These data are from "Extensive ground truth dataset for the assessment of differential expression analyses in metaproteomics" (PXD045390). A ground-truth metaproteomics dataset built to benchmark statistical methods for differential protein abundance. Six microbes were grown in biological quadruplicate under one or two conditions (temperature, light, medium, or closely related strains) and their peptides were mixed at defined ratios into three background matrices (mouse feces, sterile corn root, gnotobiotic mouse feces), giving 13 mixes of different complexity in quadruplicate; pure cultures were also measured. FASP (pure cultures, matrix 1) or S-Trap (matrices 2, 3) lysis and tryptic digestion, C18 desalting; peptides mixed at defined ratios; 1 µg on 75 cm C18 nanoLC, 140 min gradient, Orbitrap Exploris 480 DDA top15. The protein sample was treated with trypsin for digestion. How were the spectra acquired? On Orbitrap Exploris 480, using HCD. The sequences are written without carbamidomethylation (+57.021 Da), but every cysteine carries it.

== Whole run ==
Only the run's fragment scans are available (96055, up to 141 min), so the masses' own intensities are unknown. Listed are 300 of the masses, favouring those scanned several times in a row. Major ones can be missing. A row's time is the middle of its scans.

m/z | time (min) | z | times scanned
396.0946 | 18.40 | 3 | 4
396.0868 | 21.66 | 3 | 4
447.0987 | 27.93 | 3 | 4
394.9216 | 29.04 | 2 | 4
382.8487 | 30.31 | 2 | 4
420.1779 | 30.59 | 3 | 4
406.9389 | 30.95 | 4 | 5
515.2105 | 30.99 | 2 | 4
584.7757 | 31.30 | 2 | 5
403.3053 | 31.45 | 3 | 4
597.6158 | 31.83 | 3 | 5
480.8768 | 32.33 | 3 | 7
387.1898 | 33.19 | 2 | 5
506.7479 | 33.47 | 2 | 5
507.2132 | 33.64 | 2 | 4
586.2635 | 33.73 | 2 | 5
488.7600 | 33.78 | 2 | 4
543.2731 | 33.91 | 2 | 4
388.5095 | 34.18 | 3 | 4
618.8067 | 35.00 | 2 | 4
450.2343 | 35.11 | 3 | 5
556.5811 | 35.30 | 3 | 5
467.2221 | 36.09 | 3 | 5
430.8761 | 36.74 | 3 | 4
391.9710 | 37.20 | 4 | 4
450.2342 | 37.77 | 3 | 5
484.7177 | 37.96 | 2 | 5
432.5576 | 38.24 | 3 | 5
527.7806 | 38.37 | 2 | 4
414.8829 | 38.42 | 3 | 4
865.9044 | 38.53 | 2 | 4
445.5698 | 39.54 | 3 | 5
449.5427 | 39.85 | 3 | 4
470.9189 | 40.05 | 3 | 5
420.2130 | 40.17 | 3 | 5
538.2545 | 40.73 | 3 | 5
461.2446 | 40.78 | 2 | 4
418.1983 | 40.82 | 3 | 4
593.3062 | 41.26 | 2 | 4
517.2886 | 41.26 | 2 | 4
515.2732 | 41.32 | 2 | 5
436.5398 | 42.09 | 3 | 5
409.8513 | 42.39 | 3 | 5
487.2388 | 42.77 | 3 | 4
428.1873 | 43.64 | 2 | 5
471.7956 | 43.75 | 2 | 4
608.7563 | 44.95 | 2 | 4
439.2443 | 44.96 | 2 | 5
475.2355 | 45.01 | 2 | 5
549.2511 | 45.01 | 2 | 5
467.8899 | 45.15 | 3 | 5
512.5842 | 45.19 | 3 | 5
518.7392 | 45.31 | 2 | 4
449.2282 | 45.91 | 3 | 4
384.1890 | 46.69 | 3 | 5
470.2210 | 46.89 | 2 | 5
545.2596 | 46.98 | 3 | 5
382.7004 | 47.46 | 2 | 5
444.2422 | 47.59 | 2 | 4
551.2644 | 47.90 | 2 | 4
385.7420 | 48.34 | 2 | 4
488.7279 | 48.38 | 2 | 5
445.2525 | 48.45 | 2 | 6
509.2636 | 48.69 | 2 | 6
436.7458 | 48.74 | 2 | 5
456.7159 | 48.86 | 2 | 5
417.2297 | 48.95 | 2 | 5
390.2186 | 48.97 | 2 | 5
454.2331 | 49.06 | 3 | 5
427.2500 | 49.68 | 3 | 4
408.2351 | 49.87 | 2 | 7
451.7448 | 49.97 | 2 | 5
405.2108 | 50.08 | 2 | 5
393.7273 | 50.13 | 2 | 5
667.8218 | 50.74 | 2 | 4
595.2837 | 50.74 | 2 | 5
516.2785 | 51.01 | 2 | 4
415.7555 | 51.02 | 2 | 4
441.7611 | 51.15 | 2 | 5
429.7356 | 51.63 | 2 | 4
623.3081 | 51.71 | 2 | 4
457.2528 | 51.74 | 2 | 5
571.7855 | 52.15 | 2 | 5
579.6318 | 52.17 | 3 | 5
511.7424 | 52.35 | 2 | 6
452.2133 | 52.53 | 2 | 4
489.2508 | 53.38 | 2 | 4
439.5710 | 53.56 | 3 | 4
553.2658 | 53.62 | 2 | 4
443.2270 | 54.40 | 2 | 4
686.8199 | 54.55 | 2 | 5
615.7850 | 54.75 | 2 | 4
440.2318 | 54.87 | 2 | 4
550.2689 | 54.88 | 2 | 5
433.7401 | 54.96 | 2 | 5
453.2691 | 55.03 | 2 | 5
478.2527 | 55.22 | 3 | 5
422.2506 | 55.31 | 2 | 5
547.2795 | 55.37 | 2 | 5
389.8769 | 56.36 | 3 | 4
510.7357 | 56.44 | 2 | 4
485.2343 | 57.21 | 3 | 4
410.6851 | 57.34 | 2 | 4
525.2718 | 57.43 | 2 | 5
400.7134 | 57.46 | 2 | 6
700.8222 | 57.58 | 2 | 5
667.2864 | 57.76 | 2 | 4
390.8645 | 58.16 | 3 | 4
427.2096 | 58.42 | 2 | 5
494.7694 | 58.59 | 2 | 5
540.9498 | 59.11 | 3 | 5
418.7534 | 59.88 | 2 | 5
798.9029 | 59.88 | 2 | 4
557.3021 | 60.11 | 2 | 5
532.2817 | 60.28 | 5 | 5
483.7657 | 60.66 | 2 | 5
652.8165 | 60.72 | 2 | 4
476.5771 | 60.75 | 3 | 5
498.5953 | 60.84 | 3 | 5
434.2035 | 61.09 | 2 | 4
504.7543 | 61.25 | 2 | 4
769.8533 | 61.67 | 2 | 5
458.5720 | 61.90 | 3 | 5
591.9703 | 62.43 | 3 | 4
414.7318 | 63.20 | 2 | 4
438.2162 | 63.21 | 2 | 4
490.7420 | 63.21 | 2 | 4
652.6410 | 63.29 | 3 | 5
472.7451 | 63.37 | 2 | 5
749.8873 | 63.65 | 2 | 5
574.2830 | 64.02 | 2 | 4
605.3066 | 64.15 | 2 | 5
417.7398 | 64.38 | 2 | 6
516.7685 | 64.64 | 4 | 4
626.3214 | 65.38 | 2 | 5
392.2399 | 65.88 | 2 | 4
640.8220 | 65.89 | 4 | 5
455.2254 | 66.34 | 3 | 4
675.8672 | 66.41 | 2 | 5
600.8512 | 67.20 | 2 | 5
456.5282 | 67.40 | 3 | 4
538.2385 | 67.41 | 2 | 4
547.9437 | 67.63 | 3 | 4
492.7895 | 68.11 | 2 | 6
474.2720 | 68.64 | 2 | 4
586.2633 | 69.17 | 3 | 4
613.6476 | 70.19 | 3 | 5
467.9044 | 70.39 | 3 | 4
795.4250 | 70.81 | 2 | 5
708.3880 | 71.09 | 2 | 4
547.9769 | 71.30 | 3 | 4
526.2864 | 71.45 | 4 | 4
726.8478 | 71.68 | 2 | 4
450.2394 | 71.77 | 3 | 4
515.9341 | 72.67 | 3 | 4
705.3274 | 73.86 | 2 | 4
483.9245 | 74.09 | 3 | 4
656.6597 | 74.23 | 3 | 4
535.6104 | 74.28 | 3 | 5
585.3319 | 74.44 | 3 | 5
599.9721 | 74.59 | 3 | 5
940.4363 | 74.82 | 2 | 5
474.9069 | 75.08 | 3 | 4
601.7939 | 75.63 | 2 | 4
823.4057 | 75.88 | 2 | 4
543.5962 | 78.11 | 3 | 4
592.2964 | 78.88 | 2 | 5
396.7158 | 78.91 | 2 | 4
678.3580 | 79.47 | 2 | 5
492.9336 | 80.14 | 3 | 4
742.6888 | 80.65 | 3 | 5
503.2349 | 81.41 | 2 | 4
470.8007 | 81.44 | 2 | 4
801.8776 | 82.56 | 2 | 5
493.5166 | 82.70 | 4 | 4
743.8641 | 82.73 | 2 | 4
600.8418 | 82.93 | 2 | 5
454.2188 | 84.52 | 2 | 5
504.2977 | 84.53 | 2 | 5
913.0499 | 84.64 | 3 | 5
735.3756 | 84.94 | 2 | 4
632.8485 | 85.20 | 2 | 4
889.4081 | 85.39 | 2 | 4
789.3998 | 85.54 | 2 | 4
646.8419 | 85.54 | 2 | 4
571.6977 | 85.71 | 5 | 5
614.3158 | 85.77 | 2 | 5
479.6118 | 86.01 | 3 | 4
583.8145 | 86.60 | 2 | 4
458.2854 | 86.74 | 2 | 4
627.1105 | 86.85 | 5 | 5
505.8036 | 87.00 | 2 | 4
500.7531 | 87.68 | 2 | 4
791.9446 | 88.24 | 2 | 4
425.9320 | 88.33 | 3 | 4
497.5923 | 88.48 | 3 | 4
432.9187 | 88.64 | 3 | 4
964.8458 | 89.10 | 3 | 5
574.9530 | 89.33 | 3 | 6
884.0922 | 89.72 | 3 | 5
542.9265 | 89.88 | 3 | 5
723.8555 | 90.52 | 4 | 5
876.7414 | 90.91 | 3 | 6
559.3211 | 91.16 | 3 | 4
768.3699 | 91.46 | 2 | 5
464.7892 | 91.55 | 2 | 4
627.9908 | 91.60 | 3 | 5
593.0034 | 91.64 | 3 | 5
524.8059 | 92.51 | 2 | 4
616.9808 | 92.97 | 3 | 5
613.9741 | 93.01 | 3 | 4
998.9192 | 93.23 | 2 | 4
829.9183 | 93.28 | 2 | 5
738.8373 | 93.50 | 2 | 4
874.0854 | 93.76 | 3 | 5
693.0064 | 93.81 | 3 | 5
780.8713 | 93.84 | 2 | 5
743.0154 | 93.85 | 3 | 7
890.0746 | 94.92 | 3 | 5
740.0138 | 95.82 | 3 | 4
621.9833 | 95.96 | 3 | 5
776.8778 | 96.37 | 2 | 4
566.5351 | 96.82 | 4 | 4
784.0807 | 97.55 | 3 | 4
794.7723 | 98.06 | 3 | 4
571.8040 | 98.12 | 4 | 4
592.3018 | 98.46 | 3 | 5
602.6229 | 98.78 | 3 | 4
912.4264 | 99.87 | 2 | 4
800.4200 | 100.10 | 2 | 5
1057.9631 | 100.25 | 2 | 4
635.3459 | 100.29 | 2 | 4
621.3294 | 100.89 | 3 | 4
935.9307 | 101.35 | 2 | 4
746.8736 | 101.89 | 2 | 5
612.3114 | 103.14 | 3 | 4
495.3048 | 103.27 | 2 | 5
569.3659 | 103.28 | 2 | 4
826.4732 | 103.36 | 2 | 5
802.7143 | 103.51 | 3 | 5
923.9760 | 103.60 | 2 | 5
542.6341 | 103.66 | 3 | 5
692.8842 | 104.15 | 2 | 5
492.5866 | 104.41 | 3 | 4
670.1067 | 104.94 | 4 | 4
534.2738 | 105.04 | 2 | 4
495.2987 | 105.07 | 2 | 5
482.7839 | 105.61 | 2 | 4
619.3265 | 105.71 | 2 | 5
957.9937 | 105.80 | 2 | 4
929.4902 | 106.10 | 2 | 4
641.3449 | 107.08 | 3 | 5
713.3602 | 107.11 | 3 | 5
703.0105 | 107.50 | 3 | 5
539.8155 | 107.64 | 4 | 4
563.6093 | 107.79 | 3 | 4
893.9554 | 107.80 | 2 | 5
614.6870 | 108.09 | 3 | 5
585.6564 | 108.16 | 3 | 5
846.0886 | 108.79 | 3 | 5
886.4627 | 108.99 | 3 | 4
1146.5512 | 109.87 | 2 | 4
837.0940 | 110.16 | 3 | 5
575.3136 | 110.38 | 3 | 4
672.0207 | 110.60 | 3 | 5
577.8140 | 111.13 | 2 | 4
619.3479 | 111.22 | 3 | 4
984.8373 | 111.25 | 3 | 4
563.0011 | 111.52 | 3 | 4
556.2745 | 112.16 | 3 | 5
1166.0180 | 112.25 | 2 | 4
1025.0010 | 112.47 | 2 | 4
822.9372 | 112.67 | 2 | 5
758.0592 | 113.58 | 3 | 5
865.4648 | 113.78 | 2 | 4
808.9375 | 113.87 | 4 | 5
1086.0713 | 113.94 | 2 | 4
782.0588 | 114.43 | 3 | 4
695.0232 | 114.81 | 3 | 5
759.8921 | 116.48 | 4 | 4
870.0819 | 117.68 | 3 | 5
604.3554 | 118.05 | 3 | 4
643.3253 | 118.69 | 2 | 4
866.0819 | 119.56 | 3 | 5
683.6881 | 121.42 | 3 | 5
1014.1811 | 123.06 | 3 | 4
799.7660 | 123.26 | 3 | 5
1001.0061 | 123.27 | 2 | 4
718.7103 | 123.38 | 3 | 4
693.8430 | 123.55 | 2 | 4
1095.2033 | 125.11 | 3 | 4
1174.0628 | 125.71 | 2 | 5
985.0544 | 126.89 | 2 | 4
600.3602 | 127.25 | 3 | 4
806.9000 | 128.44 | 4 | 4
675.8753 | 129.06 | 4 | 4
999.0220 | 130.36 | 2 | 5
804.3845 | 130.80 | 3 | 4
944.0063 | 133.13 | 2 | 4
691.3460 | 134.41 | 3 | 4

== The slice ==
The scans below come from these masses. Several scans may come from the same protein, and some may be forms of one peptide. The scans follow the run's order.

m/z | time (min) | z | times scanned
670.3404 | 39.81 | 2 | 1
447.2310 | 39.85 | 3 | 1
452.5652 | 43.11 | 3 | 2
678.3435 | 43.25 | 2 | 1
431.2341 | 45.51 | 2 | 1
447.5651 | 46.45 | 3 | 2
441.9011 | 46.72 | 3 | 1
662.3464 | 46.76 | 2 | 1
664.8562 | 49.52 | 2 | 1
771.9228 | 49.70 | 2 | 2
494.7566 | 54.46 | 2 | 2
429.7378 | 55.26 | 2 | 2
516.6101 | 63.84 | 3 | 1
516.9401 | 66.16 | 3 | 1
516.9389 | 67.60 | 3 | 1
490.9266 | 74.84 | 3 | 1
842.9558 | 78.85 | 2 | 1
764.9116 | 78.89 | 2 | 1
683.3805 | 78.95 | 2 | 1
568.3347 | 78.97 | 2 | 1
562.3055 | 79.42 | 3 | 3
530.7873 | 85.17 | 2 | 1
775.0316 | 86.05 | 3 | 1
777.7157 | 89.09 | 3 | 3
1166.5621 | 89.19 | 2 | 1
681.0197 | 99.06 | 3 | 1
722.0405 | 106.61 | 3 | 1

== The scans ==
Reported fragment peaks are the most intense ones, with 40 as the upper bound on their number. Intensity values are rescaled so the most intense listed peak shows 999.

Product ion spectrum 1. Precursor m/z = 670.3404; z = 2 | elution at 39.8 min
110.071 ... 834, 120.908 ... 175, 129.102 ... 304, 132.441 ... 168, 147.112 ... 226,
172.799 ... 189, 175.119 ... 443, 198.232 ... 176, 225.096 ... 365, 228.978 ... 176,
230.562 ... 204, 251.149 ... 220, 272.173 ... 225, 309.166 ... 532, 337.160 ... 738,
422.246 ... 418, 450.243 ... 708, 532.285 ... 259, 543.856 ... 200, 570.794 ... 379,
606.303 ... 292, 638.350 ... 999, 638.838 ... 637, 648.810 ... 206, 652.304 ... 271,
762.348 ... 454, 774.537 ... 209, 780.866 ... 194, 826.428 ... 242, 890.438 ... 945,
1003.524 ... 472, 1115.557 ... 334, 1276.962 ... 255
Candidates:
1. GAAHLKDDIM[Oxidation]PR: almost certain, 99%
Source protein: Argininosuccinate synthase 2 (argG2, Q1MAN9, Rhizobium johnstonii)
Fragment ions:
y7: 890.438
Imm-H: 110.071
b4: 337.160
b5: 450.243
a4: 309.166
y8: 1003.524
y6: 762.348
y1: 175.119
y9^2+: 570.794
y10^2+: 606.303
y4: 532.285
y2: 272.173
int. HL: 251.149

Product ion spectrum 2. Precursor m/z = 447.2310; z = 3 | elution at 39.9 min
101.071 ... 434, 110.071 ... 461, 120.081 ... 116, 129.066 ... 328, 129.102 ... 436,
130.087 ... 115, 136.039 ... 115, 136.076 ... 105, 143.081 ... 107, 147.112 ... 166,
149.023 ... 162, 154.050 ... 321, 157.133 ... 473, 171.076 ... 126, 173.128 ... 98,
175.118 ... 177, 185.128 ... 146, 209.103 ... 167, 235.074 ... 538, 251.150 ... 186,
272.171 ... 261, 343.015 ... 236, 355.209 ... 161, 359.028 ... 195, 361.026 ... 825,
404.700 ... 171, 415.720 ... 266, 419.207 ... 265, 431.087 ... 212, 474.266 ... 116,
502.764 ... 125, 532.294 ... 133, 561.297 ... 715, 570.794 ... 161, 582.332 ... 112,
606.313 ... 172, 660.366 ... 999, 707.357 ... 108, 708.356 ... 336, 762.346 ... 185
Same neutral mass as scan 1, at another charge and at about the same time. The peaks in common include scan 1's y1, y2, y4, y6, y9^2+ and y10^2+.
Candidates:
1. GAAHLKDDIM[Oxidation]PR: almost certain, 99%
Source protein: Argininosuccinate synthase 2 (argG2, Q1MAN9, Rhizobium johnstonii)
Fragment ions:
Imm-H: 110.071
a2: 101.071
b2: 129.066
y3: 419.207
y2: 272.171
y6: 762.346
y1: 175.118
y10^2+: 606.313
b8^2+: 404.700
y3-64: 355.209
y9^2+: 570.794
y4: 532.294

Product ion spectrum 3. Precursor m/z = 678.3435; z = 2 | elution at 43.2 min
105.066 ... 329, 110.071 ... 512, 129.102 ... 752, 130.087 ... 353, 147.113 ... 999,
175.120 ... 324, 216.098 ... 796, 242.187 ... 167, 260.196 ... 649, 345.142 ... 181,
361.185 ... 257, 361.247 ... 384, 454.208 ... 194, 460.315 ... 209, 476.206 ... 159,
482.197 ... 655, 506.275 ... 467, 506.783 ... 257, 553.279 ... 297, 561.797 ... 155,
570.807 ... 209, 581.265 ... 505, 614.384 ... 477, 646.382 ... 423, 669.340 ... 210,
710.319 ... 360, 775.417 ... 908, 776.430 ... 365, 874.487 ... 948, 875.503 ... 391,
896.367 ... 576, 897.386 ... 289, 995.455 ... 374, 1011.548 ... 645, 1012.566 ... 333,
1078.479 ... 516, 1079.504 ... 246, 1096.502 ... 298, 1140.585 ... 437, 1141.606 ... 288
Candidates:
1. SQEHVEGEVTLK: almost certain, 99%
Source protein: Argininosuccinate synthase 2 (argG2, Q1MAN9, Rhizobium johnstonii)
Fragment ions:
y1: 147.113
y8: 874.487
y7: 775.417
b2: 216.098
y1-18: 129.102
b4: 482.197
y2: 260.196
y9: 1011.548
b8: 896.367
b10-18: 1078.479
Imm-H: 110.071
b5: 581.265
y9^2+: 506.275
y10: 1140.585
y6: 646.382
y3: 361.247
b9: 995.455
b6: 710.319
y1-17: 130.087
b10: 1096.502
p-18^2+: 669.340
y10^2+: 570.807
y4: 460.315
b3: 345.142
y2-18: 242.187
y10-18^2+: 561.797

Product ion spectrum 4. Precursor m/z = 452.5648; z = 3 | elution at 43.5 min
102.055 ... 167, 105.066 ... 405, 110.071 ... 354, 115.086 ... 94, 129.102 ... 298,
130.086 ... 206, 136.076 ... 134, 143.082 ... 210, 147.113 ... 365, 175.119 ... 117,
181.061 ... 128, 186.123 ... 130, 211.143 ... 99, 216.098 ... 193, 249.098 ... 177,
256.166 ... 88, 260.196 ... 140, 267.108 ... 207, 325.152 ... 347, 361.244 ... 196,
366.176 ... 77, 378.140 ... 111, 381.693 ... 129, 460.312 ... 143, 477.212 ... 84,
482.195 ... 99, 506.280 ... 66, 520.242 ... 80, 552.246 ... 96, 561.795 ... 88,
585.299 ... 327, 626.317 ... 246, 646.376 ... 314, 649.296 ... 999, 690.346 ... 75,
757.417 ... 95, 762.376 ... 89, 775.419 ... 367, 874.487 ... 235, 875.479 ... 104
The same neutral mass as scan 3, at another charge and at about the same time. Shared peaks include that scan's y1, y2, y3, y4, y6, y7, y8 and y9^2+.
Candidates:
1. SQEHVEGEVTLK: almost certain, 99%
Source protein: Argininosuccinate synthase 2 (argG2, Q1MAN9, Rhizobium johnstonii)
Fragment ions:
y7: 775.419
y1: 147.113
Imm-H: 110.071
y6: 646.376
y1-18: 129.102
y11-17^2+: 626.317
y8: 874.487
y1-17: 130.086
y3: 361.244
b2: 216.098
Imm-E: 102.055
y4: 460.312
y2: 260.196
b4: 482.195
y10-18^2+: 561.795
int. EHV: 366.176
y9^2+: 506.280

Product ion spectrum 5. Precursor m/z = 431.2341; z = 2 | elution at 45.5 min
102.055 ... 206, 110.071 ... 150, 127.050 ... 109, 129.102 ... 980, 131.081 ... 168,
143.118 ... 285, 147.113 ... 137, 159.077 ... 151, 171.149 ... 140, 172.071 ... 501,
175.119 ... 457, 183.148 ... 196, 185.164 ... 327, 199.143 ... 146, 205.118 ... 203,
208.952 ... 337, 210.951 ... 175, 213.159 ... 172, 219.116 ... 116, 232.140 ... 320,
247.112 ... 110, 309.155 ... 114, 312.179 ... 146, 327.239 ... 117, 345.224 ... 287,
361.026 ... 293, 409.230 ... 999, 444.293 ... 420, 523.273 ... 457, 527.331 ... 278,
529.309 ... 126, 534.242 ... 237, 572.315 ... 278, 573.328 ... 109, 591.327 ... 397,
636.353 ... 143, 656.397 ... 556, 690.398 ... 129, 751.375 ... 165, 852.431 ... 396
Candidates:
1. GNVM[Oxidation]VIGR: almost certain, 99%
Source protein: Argininosuccinate synthase 2 (argG2, Q1MAN9, Rhizobium johnstonii)
Fragment ions:
b2: 172.071
y1: 175.119
y4: 444.293
y5: 591.327
y2: 232.140
y3: 345.224
y5-64: 527.331
y6: 690.398
Likely interfering peptide: KVVITDINPHR [z=3] - y2 312.179, b3 327.239, y3 409.230, y4 523.273, y5 636.353, b6 656.397, y7 852.431

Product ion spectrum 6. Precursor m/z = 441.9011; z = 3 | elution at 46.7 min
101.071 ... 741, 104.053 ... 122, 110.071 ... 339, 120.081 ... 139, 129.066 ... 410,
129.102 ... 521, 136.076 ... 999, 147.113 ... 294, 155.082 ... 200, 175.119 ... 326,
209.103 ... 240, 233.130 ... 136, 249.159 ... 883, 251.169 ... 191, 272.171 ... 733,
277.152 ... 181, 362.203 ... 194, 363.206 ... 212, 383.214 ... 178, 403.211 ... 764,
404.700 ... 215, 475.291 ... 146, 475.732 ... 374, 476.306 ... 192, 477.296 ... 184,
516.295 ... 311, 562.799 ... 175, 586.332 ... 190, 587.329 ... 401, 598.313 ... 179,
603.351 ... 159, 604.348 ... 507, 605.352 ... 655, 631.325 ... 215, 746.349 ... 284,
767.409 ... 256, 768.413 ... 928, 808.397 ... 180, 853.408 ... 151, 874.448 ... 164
Compared with scan 1, this peptide measures about 15.98 Da lighter. Recurring here: that scan's y1 and y2. Shifted by that mass, divided by the ion's charge: scan 1's y4 to 516.295, y6 to 746.349, y7 to 874.448, y9^2+ to 562.799, y10^2+ to 598.313.
Candidates:
1. GAAHLKDDIMPR: almost certain, 99%
Source protein: Argininosuccinate synthase 2 (argG2, Q1MAN9, Rhizobium johnstonii)
Fragment ions:
y3: 403.211
a2: 101.071
y2: 272.171
b2: 129.066
Imm-H: 110.071
y1: 175.119
y4: 516.295
y6: 746.349
b8^2+: 404.700
y5: 631.325
b8: 808.397
y10^2+: 598.313
y9^2+: 562.799
y7: 874.448
Imm-M: 104.053

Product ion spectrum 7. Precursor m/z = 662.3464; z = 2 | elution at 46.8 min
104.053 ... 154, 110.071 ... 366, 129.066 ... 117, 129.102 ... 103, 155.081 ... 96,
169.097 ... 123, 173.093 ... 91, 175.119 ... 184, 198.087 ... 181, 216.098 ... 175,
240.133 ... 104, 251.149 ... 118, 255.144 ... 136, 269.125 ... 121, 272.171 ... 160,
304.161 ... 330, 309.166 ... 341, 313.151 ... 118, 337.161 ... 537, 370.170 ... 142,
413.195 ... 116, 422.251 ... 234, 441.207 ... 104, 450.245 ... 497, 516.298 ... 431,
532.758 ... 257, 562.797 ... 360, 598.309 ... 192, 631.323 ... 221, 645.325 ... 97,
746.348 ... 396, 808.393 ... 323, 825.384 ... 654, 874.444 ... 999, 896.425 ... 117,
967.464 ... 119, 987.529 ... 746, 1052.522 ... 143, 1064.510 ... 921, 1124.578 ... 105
Same neutral mass as scan 6, in a different charge state and at about the same time. Shared peaks include that scan's y1, y2, y4, y5, y6, y7, y9^2+ and y10^2+.
Candidates:
1. GAAHLKDDIMPR: almost certain, 99%
Source protein: Argininosuccinate synthase 2 (argG2, Q1MAN9, Rhizobium johnstonii)
Fragment ions:
y7: 874.444
y8: 987.529
b4: 337.161
b5: 450.245
y4: 516.298
y6: 746.348
Imm-H: 110.071
y9^2+: 562.797
a4: 309.166
b8: 808.393
a5: 422.251
y5: 631.323
y10^2+: 598.309
y1: 175.119
y2: 272.171
Imm-M: 104.053
b10: 1052.522
y2-17: 255.144
int. HL: 251.149
b2: 129.066
y9: 1124.578
Likely interfering peptide: AGSATATAGTMPAAPAHTDER [z=3] - b3 216.098, y2 304.161, y7 825.384, y8 896.425, y9 967.464, y10 1064.510

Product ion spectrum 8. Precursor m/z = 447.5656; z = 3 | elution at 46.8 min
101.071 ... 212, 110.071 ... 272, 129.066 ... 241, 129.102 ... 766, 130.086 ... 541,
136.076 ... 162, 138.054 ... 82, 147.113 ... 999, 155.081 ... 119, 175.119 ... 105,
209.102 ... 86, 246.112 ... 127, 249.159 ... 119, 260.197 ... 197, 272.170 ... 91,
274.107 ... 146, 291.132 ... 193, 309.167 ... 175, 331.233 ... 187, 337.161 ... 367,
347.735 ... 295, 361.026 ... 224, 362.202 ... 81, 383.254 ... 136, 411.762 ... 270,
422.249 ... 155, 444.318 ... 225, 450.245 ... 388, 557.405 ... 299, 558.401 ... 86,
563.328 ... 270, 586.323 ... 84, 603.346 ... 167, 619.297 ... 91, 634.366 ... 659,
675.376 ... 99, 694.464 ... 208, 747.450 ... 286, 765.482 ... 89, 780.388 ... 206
Candidates:
1. GAAHLKDDIM[Oxidation]PR selected as M+1: about even, 60%
Source protein: Argininosuccinate synthase 2 (argG2, Q1MAN9, Rhizobium johnstonii), if the peptide is right
Fragment ions:
b5: 450.245
b4: 337.161
Imm-H: 110.071
b2: 129.066
a2: 101.071
a4: 309.167
a5: 422.249
y1: 175.119
y2: 272.170

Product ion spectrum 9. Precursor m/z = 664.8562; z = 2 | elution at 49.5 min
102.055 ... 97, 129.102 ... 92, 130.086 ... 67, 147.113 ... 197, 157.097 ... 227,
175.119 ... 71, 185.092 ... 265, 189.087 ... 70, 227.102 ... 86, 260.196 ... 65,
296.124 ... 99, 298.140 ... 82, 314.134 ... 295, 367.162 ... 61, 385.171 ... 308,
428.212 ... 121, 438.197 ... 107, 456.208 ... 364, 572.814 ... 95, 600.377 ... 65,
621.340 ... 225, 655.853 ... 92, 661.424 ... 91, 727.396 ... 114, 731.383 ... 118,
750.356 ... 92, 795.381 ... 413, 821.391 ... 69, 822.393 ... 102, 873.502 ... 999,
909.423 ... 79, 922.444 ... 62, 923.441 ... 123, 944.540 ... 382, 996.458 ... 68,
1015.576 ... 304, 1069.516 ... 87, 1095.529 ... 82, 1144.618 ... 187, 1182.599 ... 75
Candidates:
1. SPEAAPDKATTIK: almost certain, 99%
Source protein: Argininosuccinate synthase 2 (argG2, Q1MAN9, Rhizobium johnstonii)
Fragment ions:
y8: 873.502
y9: 944.540
b5: 456.208
b4: 385.171
y10: 1015.576
b3: 314.134
b2: 185.092
a2: 157.097
y12^2+: 621.340
y1: 147.113
y11: 1144.618
a5: 428.212
b5-18: 438.197
b3-18: 296.124
Imm-E: 102.055
y11^2+: 572.814
p-18^2+: 655.853
y1-18: 129.102
y6: 661.424
b11: 1069.516
int. PE: 227.102
int. PEA: 298.140
b12: 1182.599
y1-17: 130.086
y2: 260.196
b4-18: 367.162

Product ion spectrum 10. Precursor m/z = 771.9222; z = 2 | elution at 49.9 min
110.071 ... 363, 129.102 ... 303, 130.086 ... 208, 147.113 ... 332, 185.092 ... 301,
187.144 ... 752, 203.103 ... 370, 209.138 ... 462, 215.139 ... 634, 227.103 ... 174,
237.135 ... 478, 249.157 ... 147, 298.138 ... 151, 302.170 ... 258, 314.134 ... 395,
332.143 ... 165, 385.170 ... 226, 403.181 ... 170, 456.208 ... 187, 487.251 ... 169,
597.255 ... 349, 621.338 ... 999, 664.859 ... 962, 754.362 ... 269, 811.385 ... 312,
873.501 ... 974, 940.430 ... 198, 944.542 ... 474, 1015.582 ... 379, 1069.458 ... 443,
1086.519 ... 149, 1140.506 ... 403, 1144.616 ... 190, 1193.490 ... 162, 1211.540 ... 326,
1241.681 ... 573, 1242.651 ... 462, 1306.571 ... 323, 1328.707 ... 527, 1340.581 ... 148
Compared with scan 9, the neutral mass is about 214.13 Da heavier. Recurring here: that scan's y1, y8, y9, y10, y11 and y12^2+.
Candidates:
1. TISPEAAPDKATTIK: almost certain, 99%
Source protein: Argininosuccinate synthase 2 (argG2, Q1MAN9, Rhizobium johnstonii)
Fragment ions:
y12^2+: 621.338
y8: 873.501
y13^2+: 664.859
a2: 187.144
b2: 215.139
y12: 1241.681
y13: 1328.707
y9: 944.542
int. SPE: 314.134
y10: 1015.582
y1: 147.113
y1-18: 129.102
int. SP: 185.092
b3: 302.170
int. SPEA: 385.170
y1-17: 130.086
y11: 1144.616
int. PE: 227.103
int. PEA: 298.138
Likely interfering peptide: TTEAAEETLTDSM[Oxidation]K [z=2] - b2 203.103, b3 332.143, b4 403.181, y5 597.255, y7 811.385, y8 940.430, y10 1140.506, y11 1211.540, y12 1340.581

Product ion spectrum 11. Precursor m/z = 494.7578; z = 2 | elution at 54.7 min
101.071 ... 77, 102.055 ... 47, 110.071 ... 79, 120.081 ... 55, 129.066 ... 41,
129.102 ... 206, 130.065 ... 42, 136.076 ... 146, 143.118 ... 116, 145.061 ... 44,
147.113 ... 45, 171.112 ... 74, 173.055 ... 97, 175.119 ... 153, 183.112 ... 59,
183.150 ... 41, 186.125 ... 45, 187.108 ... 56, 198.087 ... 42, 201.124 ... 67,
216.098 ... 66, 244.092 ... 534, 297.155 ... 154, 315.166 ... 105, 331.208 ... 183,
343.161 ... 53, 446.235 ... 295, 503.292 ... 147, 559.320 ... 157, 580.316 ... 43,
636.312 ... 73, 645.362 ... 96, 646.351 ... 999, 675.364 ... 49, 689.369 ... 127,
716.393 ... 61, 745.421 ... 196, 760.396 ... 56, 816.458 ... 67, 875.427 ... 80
Candidates:
1. GDAVSIN[Deamidated]GVR: almost certain, 99%
Source protein: Argininosuccinate synthase 2 (argG2, Q1MAN9, Rhizobium johnstonii)
Fragment ions:
y6: 646.351
b3: 244.092
y4: 446.235
y7: 745.421
y3: 331.208
y5: 559.320
y1: 175.119
int. AV-28: 143.118
y6-17^2+: 315.166
b2: 173.055
int. AV: 171.112
int. SI: 201.124
y8: 816.458
a3: 216.098
int. SI-18: 183.112
int. VS: 187.108
b4: 343.161
a2: 145.061

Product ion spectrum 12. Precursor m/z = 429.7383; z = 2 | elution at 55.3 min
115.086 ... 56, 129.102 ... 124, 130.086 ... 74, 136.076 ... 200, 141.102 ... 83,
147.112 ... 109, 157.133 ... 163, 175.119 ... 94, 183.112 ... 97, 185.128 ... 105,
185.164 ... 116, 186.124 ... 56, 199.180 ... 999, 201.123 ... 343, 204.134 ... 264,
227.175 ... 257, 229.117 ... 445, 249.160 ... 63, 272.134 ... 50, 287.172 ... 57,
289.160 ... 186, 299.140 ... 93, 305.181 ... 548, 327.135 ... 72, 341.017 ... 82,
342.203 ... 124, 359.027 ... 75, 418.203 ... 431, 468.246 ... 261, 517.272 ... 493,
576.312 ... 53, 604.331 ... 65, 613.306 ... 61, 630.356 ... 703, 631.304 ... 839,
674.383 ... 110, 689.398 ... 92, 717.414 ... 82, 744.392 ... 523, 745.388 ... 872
Candidates:
1. LDLVENR: almost certain, 99%
Source protein: Argininosuccinate synthase 2 (argG2, Q1MAN9, Rhizobium johnstonii) (or a close relative)
Fragment ions:
y6: 745.388
y5: 630.356
y4: 517.272
b2: 229.117
y3: 418.203
a2: 201.123
y2: 289.160
b3: 342.203
y1: 175.119
y2-17: 272.134

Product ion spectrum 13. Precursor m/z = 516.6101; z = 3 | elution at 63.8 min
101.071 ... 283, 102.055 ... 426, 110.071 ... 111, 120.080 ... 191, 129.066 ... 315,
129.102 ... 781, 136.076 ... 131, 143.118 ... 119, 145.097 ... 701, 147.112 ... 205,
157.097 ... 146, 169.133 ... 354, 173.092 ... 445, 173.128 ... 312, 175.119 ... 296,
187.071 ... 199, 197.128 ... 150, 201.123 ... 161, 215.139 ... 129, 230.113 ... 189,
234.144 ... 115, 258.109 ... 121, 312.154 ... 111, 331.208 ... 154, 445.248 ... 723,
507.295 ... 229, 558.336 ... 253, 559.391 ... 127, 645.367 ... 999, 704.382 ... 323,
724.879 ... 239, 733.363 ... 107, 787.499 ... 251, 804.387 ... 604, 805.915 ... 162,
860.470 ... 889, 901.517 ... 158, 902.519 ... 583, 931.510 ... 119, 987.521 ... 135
Candidates:
1. VGFEKGDAVSINGVR: almost certain, 99%
Source protein: Argininosuccinate synthase 2 (argG2, Q1MAN9, Rhizobium johnstonii)
Fragment ions:
y6: 645.367
a2: 129.102
y4: 445.248
b8: 804.387
Imm-E: 102.055
y1: 175.119
y5: 558.336
y14^2+: 724.879
Imm-F: 120.080
y3: 331.208
b2: 157.097
y10: 987.521

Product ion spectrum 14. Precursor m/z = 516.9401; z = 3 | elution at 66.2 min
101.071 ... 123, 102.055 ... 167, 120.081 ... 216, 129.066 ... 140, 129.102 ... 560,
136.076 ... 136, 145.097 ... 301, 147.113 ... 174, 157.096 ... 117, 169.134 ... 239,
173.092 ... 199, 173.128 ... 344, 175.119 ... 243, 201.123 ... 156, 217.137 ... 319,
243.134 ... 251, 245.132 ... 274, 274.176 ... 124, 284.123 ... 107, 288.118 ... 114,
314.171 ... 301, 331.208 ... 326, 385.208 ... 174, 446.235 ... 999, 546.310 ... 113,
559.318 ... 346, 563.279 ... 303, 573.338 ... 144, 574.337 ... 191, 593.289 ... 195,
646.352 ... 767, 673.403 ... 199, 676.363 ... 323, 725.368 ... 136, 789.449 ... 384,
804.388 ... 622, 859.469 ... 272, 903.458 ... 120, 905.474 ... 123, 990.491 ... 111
Against scan 13, the neutral mass is about 0.99 Da heavier. Recurring here: that scan's b2, b8, y1 and y3. Moved by the same mass, divided by the ion's charge: scan 13's y4 to 446.235, y5 to 559.318, y6 to 646.352, y14^2+ to 725.368.
Candidates:
1. VGFEKGDAVSIN[Deamidated]GVR: almost certain, 99%
Source protein: Argininosuccinate synthase 2 (argG2, Q1MAN9, Rhizobium johnstonii)
Fragment ions:
y4: 446.235
y6: 646.352
b8: 804.388
a2: 129.102
y5: 559.318
int. SI-28: 173.128
y3: 331.208
y1: 175.119
Imm-F: 120.081
int. IN[Deamidated]GV: 385.208
Imm-E: 102.055
int. SI: 201.123
y14^2+: 725.368
b9: 903.458
b2: 157.096
b10: 990.491

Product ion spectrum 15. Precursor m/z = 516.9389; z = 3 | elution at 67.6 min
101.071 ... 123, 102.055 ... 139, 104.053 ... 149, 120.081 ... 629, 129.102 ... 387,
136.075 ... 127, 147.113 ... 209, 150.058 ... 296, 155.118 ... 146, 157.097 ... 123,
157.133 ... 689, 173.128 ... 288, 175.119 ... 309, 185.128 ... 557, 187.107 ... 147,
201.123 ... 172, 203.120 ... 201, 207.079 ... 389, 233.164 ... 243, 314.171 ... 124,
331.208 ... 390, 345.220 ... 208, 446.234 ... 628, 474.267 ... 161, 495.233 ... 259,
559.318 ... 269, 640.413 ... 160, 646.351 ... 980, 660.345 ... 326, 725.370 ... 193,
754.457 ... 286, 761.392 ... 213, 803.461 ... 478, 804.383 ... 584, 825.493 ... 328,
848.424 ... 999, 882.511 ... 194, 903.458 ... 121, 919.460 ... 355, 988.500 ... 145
The same precursor as scan 14. Recurring here: that scan's b8, b9, y1, y3, y4, y5, y6 and y14^2+.
Candidates:
1. VGFEKGDAVSIN[Deamidated]GVR: almost certain, 99%
Source protein: Argininosuccinate synthase 2 (argG2, Q1MAN9, Rhizobium johnstonii)
Fragment ions:
y6: 646.351
Imm-F: 120.081
y4: 446.234
b8: 804.383
y3: 331.208
a2: 129.102
y1: 175.119
y5: 559.318
y14^2+: 725.370
y10: 988.500
Imm-E: 102.055
b2: 157.097
b9: 903.458

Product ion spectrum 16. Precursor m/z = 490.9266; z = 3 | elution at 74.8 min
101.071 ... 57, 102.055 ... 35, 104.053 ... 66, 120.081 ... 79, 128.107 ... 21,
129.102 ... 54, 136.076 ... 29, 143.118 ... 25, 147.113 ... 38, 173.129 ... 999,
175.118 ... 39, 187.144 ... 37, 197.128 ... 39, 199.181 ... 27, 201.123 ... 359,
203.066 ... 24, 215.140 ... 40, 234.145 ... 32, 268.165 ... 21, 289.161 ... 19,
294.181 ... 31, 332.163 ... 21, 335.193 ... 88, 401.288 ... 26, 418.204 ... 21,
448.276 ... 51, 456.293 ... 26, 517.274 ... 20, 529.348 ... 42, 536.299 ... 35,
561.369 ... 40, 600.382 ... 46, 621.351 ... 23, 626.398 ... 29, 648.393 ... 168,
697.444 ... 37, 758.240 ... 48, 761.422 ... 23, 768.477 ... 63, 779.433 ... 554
Against scan 12, the neutral mass is about 612.30 Da heavier. Shared peaks include scan 12's y1, y2, y3 and y4.
Candidates:
1. DNGIGRLDLVENR: highly likely, 85%
Source protein: Argininosuccinate synthase 2 (argG2, Q1MAN9, Rhizobium johnstonii)
Fragment ions:
y1: 175.118
y9^2+: 536.299
Imm-E: 102.055
y11^2+: 621.351
y3: 418.204
y4: 517.274
y2: 289.161
Likely interfering peptide: TVMSILTSK [z=2] - y1 147.113, b2 201.123, y2 234.145, b3 332.163, y3 335.193, y4 448.276, y6 648.393, y7 779.433

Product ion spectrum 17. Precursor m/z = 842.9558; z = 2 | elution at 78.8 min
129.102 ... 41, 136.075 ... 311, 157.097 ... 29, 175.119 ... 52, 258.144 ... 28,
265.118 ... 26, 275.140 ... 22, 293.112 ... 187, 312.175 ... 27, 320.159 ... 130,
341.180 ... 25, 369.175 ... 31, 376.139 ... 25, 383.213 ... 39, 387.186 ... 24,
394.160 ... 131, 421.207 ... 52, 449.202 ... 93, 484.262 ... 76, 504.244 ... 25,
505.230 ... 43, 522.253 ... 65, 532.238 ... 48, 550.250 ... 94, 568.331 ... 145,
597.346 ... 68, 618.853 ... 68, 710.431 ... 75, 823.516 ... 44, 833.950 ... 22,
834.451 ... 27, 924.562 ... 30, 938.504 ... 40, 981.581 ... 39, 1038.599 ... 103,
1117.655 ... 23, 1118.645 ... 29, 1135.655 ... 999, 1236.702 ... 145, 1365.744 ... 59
Candidates:
1. GVYETPGGTILLTAHR: almost certain, 99%
Source protein: Argininosuccinate synthase 2 (argG2, Q1MAN9, Rhizobium johnstonii)
Fragment ions:
y11: 1135.655
Imm-Y: 136.075
int. YE: 293.112
y11^2+: 568.331
y12: 1236.702
int. YET: 394.160
b3: 320.159
y10: 1038.599
b5: 550.250
b4: 449.202
y4: 484.262
y6: 710.431
y12^2+: 618.853
y5: 597.346
a5: 522.253
y13: 1365.744
a4: 421.207
y1: 175.119
b5-18: 532.238
y7: 823.516
a2: 129.102
y9: 981.581
y3: 383.213
y8: 924.562
b2: 157.097
p-18^2+ 13C: 834.451
y2: 312.175
int. YE-28: 265.118
y11-18: 1117.655
p-18^2+: 833.950

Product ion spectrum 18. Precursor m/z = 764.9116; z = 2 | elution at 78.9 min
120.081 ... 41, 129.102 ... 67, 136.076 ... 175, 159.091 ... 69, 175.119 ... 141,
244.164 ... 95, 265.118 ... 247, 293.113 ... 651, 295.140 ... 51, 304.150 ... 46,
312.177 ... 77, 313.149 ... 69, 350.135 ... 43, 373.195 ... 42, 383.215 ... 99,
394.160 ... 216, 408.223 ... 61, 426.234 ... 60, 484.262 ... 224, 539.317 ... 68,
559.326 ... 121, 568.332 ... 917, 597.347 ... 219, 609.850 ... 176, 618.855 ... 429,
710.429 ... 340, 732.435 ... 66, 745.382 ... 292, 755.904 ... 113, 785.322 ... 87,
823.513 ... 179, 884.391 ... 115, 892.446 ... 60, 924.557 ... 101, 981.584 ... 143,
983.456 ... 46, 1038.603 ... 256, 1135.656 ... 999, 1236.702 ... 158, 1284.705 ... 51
Compared with scan 17, this peptide measures about 156.09 Da lighter. Shared peaks include scan 17's y7, y8, y9, y10, y11, y11^2+, y12 and y12^2+. Shifted by that mass: that scan's b4 to 293.113 (b2 here), b5 to 394.160 (b3 here).
Candidates:
1. YETPGGTILLTAHR: almost certain, 99%
Source protein: Argininosuccinate synthase 2 (argG2, Q1MAN9, Rhizobium johnstonii)
Fragment ions:
y11: 1135.656
y11^2+: 568.332
b2: 293.113
y12^2+: 618.855
y6: 710.429
y10: 1038.603
a2: 265.118
y4: 484.262
y5: 597.347
b3: 394.160
y7: 823.513
y12-18^2+: 609.850
Imm-Y: 136.076
y12: 1236.702
y9: 981.584
y1: 175.119
y11-18^2+: 559.326
p-18^2+: 755.904
y8: 924.557
y3: 383.215
y2: 312.177
int. TPGG: 313.149
int. PGGTIL: 539.317
int. PGGTI: 426.234

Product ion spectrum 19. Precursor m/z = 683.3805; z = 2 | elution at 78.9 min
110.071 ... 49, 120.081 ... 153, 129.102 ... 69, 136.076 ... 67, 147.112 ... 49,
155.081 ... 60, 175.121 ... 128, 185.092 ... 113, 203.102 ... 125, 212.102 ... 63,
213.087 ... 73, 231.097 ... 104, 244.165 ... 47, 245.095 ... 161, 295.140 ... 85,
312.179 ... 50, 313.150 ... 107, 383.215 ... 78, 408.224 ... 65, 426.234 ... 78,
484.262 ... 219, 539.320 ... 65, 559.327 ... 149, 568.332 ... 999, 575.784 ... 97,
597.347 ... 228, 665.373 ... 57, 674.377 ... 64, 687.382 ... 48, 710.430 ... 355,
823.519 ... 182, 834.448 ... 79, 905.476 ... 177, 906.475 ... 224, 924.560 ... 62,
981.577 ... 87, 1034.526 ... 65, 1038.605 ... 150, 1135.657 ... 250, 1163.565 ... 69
Against scan 18, the neutral mass is about 163.06 Da lighter. Shared peaks include that scan's y5, y6, y7, y8, y9, y10, y11 and y11^2+. Moved by the same mass: that scan's b3 to 231.097 (b2 here).
Candidates:
1. ETPGGTILLTAHR: almost certain, 99%
Source protein: Argininosuccinate synthase 2 (argG2, Q1MAN9, Rhizobium johnstonii)
Fragment ions:
y11^2+: 568.332
y6: 710.430
y11: 1135.657
y5: 597.347
y4: 484.262
y7: 823.519
y10: 1038.605
y11-18^2+: 559.327
y1: 175.121
a2: 203.102
int. TPGG: 313.150
b2: 231.097
y9: 981.577
int. PGGTI: 426.234
y3: 383.215
b2-18: 213.087
int. PGGTIL: 539.320
p-18^2+: 674.377
int. PGG: 212.102
y8: 924.560
int. PG: 155.081
y2: 312.179
Imm-H: 110.071

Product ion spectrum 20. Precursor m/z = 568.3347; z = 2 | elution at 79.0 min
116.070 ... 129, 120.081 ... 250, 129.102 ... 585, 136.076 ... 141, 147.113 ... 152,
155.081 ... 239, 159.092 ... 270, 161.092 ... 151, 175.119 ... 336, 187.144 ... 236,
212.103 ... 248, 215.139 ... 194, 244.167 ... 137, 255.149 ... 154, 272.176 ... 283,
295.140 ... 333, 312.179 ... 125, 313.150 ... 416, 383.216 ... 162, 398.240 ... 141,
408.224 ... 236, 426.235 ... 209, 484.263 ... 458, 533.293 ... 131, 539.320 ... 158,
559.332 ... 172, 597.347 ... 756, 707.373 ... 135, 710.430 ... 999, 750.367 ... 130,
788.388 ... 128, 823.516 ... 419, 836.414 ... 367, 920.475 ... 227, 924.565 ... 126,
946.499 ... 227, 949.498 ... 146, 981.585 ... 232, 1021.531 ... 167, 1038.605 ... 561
Against scan 19, this peptide measures about 230.09 Da lighter. Recurring here: that scan's y3, y4, y5, y6, y7, y8, y9 and y10.
Candidates:
1. PGGTILLTAHR: almost certain, 99%
Source protein: Argininosuccinate synthase 2 (argG2, Q1MAN9, Rhizobium johnstonii)
Fragment ions:
y6: 710.430
y5: 597.347
y10: 1038.605
y4: 484.263
y7: 823.516
b4: 313.150
y1: 175.119
b4-18: 295.140
b3: 212.103
b2: 155.081
int. TI-28: 187.144
b5-18: 408.224
y9: 981.585
b5: 426.235
int. TI: 215.139
p-18^2+: 559.332
y3: 383.216
b6: 539.320
a5: 398.240
y8: 924.565
y2: 312.179

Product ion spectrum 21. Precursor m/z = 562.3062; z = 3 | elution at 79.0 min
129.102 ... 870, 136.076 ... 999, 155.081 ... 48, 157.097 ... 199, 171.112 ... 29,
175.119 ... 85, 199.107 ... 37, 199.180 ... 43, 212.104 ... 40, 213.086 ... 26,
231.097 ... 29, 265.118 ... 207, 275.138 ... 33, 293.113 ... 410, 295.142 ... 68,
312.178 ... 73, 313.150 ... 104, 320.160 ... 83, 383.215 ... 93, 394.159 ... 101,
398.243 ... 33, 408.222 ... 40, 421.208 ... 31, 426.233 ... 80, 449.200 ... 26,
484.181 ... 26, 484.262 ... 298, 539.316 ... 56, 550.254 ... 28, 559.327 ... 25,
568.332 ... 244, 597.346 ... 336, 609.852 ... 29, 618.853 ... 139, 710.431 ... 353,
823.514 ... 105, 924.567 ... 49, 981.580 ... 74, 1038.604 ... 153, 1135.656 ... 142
Same neutral mass as scan 17, at another charge and at about the same time. Recurring here: scan 17's y6, y7, y8, y9, y10, y11, y11^2+ and y12^2+.
Candidates:
1. GVYETPGGTILLTAHR: almost certain, 99%
Source protein: Argininosuccinate synthase 2 (argG2, Q1MAN9, Rhizobium johnstonii)
Fragment ions:
Imm-Y: 136.076
a2: 129.102
int. YE: 293.113
y6: 710.431
y5: 597.346
y4: 484.262
y11^2+: 568.332
int. YE-28: 265.118
b2: 157.097
y10: 1038.604
y11: 1135.656
y12^2+: 618.853
y7: 823.514
int. TPGG: 313.150
int. YET: 394.159
y3: 383.215
y1: 175.119
b3: 320.160
int. PGGTI: 426.233
y9: 981.580
y2: 312.178
int. PGGTIL: 539.316
y8: 924.567
int. PG: 155.081
int. PGG: 212.104
int. TP: 199.107
a4: 421.208
y12-18^2+: 609.852
int. TP-28: 171.112
int. ET: 231.097
b5: 550.254
int. ET-18: 213.086
b4: 449.200
y11-18^2+: 559.327

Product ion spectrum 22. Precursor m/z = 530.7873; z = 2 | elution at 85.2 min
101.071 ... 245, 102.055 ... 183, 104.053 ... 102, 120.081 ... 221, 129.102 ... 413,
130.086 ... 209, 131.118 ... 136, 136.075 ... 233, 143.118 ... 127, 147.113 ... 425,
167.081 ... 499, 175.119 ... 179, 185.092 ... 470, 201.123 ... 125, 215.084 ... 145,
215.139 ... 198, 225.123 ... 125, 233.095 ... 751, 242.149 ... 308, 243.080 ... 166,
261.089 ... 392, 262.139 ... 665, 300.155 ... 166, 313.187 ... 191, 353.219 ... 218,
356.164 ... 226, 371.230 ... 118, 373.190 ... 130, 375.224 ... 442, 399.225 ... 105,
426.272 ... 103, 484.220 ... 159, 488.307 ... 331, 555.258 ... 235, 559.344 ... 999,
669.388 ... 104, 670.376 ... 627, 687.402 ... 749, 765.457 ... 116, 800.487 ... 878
Candidates:
1. EMLQALIDK: almost certain, 99%
Source protein: Argininosuccinate synthase 2 (argG2, Q1MAN9, Rhizobium johnstonii)
Fragment ions:
y5: 559.344
y7: 800.487
a2: 233.095
y6: 687.402
y2: 262.139
y6-17: 670.376
y3: 375.224
y1: 147.113
y1-18: 129.102
b2: 261.089
y4: 488.307
int. LQ: 242.149
Imm-Q: 101.071
b5-18: 555.258
b3-18: 356.164
y1-17: 130.086
int. LQA: 313.187
a1: 102.055
b2-18: 243.080
b4-18: 484.220
int. MLQ: 373.190
y6-18: 669.388
int. LQAL: 426.272
Imm-M: 104.053

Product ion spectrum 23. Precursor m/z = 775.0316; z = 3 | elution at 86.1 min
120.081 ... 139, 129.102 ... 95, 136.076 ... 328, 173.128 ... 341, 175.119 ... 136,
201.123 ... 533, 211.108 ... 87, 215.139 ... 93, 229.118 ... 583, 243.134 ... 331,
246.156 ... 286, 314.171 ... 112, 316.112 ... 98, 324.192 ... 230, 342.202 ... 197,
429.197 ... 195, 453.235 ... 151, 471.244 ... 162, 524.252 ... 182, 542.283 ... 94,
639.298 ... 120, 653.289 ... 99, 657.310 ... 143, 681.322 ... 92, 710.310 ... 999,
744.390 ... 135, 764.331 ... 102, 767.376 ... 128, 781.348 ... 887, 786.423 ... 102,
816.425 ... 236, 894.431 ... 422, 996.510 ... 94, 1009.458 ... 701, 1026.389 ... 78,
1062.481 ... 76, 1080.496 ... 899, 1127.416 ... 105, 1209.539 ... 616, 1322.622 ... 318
Candidates:
1. SLYSDKLVTFEDDQGAYDQK selected as M+1: about even, 45%
Source protein: Argininosuccinate synthase 2 (argG2, Q1MAN9, Rhizobium johnstonii), if the peptide is right
Fragment ions:
b2: 201.123
a2: 173.128
Imm-Y: 136.076
Imm-F: 120.081
y1-18: 129.102
y6: 681.322

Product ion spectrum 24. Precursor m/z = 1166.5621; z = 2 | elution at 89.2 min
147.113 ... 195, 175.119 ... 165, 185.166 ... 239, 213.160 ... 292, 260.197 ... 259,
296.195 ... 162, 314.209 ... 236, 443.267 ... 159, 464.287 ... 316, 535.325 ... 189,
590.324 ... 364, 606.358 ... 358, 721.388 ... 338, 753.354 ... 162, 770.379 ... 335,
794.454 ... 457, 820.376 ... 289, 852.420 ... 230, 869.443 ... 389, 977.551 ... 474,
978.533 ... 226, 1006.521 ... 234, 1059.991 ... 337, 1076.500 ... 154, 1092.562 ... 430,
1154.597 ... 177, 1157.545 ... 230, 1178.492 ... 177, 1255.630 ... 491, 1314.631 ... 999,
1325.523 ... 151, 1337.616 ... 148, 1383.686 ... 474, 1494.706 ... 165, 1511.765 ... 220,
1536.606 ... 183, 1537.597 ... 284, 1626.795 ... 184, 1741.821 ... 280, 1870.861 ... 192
Candidates:
1. LVTFEDDQGAYDQKDAAGFIK selected as M+1: almost certain, 99%
Source protein: Argininosuccinate synthase 2 (argG2, Q1MAN9, Rhizobium johnstonii)
Fragment ions:
y11: 1255.630
y9: 977.551
y13: 1383.686
y10: 1092.562
b5: 590.324
y6: 606.358
y7: 721.388
y19^2+: 1059.991
y4: 464.287
b2: 213.160
b7: 820.376
y16: 1741.821
y2: 260.197
a2: 185.166
b3: 314.209
p-17^2+: 1157.545
y14: 1511.765
y1: 147.113
y17: 1870.861
y5: 535.325
y15: 1626.795
y14-17: 1494.706
b3-18: 296.195
b4-18: 443.267
b10: 1076.500

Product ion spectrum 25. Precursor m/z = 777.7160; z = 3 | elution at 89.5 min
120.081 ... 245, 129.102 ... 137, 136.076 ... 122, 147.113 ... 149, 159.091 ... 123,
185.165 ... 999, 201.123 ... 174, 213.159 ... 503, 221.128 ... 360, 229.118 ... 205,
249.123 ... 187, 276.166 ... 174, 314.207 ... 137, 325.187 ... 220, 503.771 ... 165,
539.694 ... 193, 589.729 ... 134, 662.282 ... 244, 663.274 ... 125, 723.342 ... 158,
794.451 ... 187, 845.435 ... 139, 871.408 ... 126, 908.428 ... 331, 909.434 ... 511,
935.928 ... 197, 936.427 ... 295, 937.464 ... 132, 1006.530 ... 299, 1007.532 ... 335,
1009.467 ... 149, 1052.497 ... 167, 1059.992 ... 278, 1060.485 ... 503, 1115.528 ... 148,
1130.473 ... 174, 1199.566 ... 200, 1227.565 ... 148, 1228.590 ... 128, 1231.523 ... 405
Candidates:
1. LVTFEDDQGAYDQKDAAGFIK: highly likely, 90%
Source protein: Argininosuccinate synthase 2 (argG2, Q1MAN9, Rhizobium johnstonii)
Fragment ions:
a2: 185.165
y19^2+ 13C: 1060.485
b2: 213.159
y17^2+ 13C: 936.427
y19^2+: 1059.992
Imm-F: 120.081
y17^2+: 935.928
y1: 147.113
y18^2+: 1009.467
y1-18: 129.102
b3: 314.207
y16^2+: 871.408
Imm-Y: 136.076

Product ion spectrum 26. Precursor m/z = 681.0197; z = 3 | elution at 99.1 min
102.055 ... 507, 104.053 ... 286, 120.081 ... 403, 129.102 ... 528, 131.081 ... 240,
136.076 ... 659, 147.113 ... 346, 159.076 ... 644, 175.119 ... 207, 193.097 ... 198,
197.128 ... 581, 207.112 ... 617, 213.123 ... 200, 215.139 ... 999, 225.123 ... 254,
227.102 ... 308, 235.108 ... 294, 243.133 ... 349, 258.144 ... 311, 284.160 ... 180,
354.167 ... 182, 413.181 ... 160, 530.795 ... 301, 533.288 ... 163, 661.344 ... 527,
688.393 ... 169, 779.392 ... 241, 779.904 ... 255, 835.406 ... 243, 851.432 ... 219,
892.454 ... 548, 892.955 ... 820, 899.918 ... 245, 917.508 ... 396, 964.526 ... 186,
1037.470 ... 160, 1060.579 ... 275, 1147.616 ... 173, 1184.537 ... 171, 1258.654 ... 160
Candidates:
1. SAVPEWLGFHTGAPLTTEK: highly likely, 90%
Source protein: Phosphonate utilisation protein (phnH, Q1MMY7, Rhizobium johnstonii)
Fragment ions:
y16^2+ 13C: 892.955
b2: 159.076
y16^2+: 892.454
y1-18: 129.102
Imm-E: 102.055
Imm-F: 120.081
y9: 917.508
y1: 147.113
b3: 258.144
y15-17^2+: 835.406
y14^2+: 779.392
a2: 131.081
y6: 688.393
int. PEW: 413.181
y12: 1258.654

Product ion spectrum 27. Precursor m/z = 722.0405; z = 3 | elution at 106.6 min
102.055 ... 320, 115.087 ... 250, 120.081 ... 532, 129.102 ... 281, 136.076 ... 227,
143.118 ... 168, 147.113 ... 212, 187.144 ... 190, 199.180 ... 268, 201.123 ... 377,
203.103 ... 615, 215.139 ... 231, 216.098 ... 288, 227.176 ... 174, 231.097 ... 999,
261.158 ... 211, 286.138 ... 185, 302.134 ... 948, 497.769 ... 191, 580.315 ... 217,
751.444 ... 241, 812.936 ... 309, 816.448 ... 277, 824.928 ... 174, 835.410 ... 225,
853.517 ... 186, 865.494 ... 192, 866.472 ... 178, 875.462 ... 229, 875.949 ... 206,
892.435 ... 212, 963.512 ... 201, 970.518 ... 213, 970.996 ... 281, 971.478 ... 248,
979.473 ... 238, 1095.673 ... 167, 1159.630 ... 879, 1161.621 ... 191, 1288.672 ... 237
Candidates:
1. TEALTGGFVEPVFHAQSVFK: highly likely, 90%
Source protein: Phosphonate utilisation protein (phnH, Q1MMY7, Rhizobium johnstonii)
Fragment ions:
b2: 231.097
b3: 302.134
y10: 1159.630
a2: 203.103
Imm-F: 120.081
Imm-E: 102.055
int. QS: 216.098
y1-18: 129.102
y7: 816.448
y11: 1288.672
int. LT: 215.139
y16^2+: 875.462
y10^2+: 580.315
y1: 147.113
y8: 963.512
int. LT-28: 187.144
y15^2+: 824.928

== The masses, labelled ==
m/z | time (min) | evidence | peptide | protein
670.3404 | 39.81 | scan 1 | GAAHLKDDIM[Oxidation]PR | argG2
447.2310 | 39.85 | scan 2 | GAAHLKDDIM[Oxidation]PR | argG2
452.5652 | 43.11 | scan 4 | SQEHVEGEVTLK | argG2
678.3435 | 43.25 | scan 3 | SQEHVEGEVTLK | argG2
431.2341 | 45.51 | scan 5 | GNVM[Oxidation]VIGR | argG2
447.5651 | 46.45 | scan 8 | GAAHLKDDIM[Oxidation]PR selected as M+1 (uncertain) | argG2, if the peptide is right
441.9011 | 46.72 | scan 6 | GAAHLKDDIMPR | argG2
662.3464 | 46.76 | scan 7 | GAAHLKDDIMPR | argG2
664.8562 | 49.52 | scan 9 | SPEAAPDKATTIK | argG2
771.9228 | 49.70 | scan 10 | TISPEAAPDKATTIK | argG2
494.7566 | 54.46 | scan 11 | GDAVSIN[Deamidated]GVR | argG2
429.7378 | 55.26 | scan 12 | LDLVENR | argG2 (or a close relative)
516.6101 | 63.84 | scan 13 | VGFEKGDAVSINGVR | argG2
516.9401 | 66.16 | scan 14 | VGFEKGDAVSIN[Deamidated]GVR | argG2
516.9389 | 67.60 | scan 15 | VGFEKGDAVSIN[Deamidated]GVR | argG2
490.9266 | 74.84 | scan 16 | DNGIGRLDLVENR | argG2
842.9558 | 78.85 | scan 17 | GVYETPGGTILLTAHR | argG2
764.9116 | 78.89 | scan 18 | YETPGGTILLTAHR | argG2
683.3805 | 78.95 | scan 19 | ETPGGTILLTAHR | argG2
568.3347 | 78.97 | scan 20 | PGGTILLTAHR | argG2
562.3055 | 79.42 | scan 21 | GVYETPGGTILLTAHR | argG2
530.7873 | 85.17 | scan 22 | EMLQALIDK | argG2
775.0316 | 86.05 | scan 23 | SLYSDKLVTFEDDQGAYDQK selected as M+1 (only a guess) | argG2, if the peptide is right
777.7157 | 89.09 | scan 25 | LVTFEDDQGAYDQKDAAGFIK | argG2
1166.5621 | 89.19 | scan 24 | LVTFEDDQGAYDQKDAAGFIK selected as M+1 | argG2
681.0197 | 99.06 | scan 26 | SAVPEWLGFHTGAPLTTEK | phnH
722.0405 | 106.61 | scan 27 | TEALTGGFVEPVFHAQSVFK | phnH

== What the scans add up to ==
- Scans 1, 2, 3, 4, 5, 6, 7, 9, 10, 11, 12, 13, 14, 15, 16, 17, 18, 19, 20, 21, 22, 24 and 25: 15 peptides of Argininosuccinate synthase 2 (argG2, Q1MAN9, Rhizobium johnstonii). These scans cover residues 212-241, 257-269, 277-292, 302-313, 329-349, 353-360 and 371-391 of its 407 residues. 1 of the peptides could also come from a close relative. Scans 8 and 23 may belong here too.
- Scans 26 and 27: 2 peptides of Phosphonate utilisation protein (phnH, Q1MMY7, Rhizobium johnstonii). These scans cover residues 5-24 and 76-94 of its 202 residues.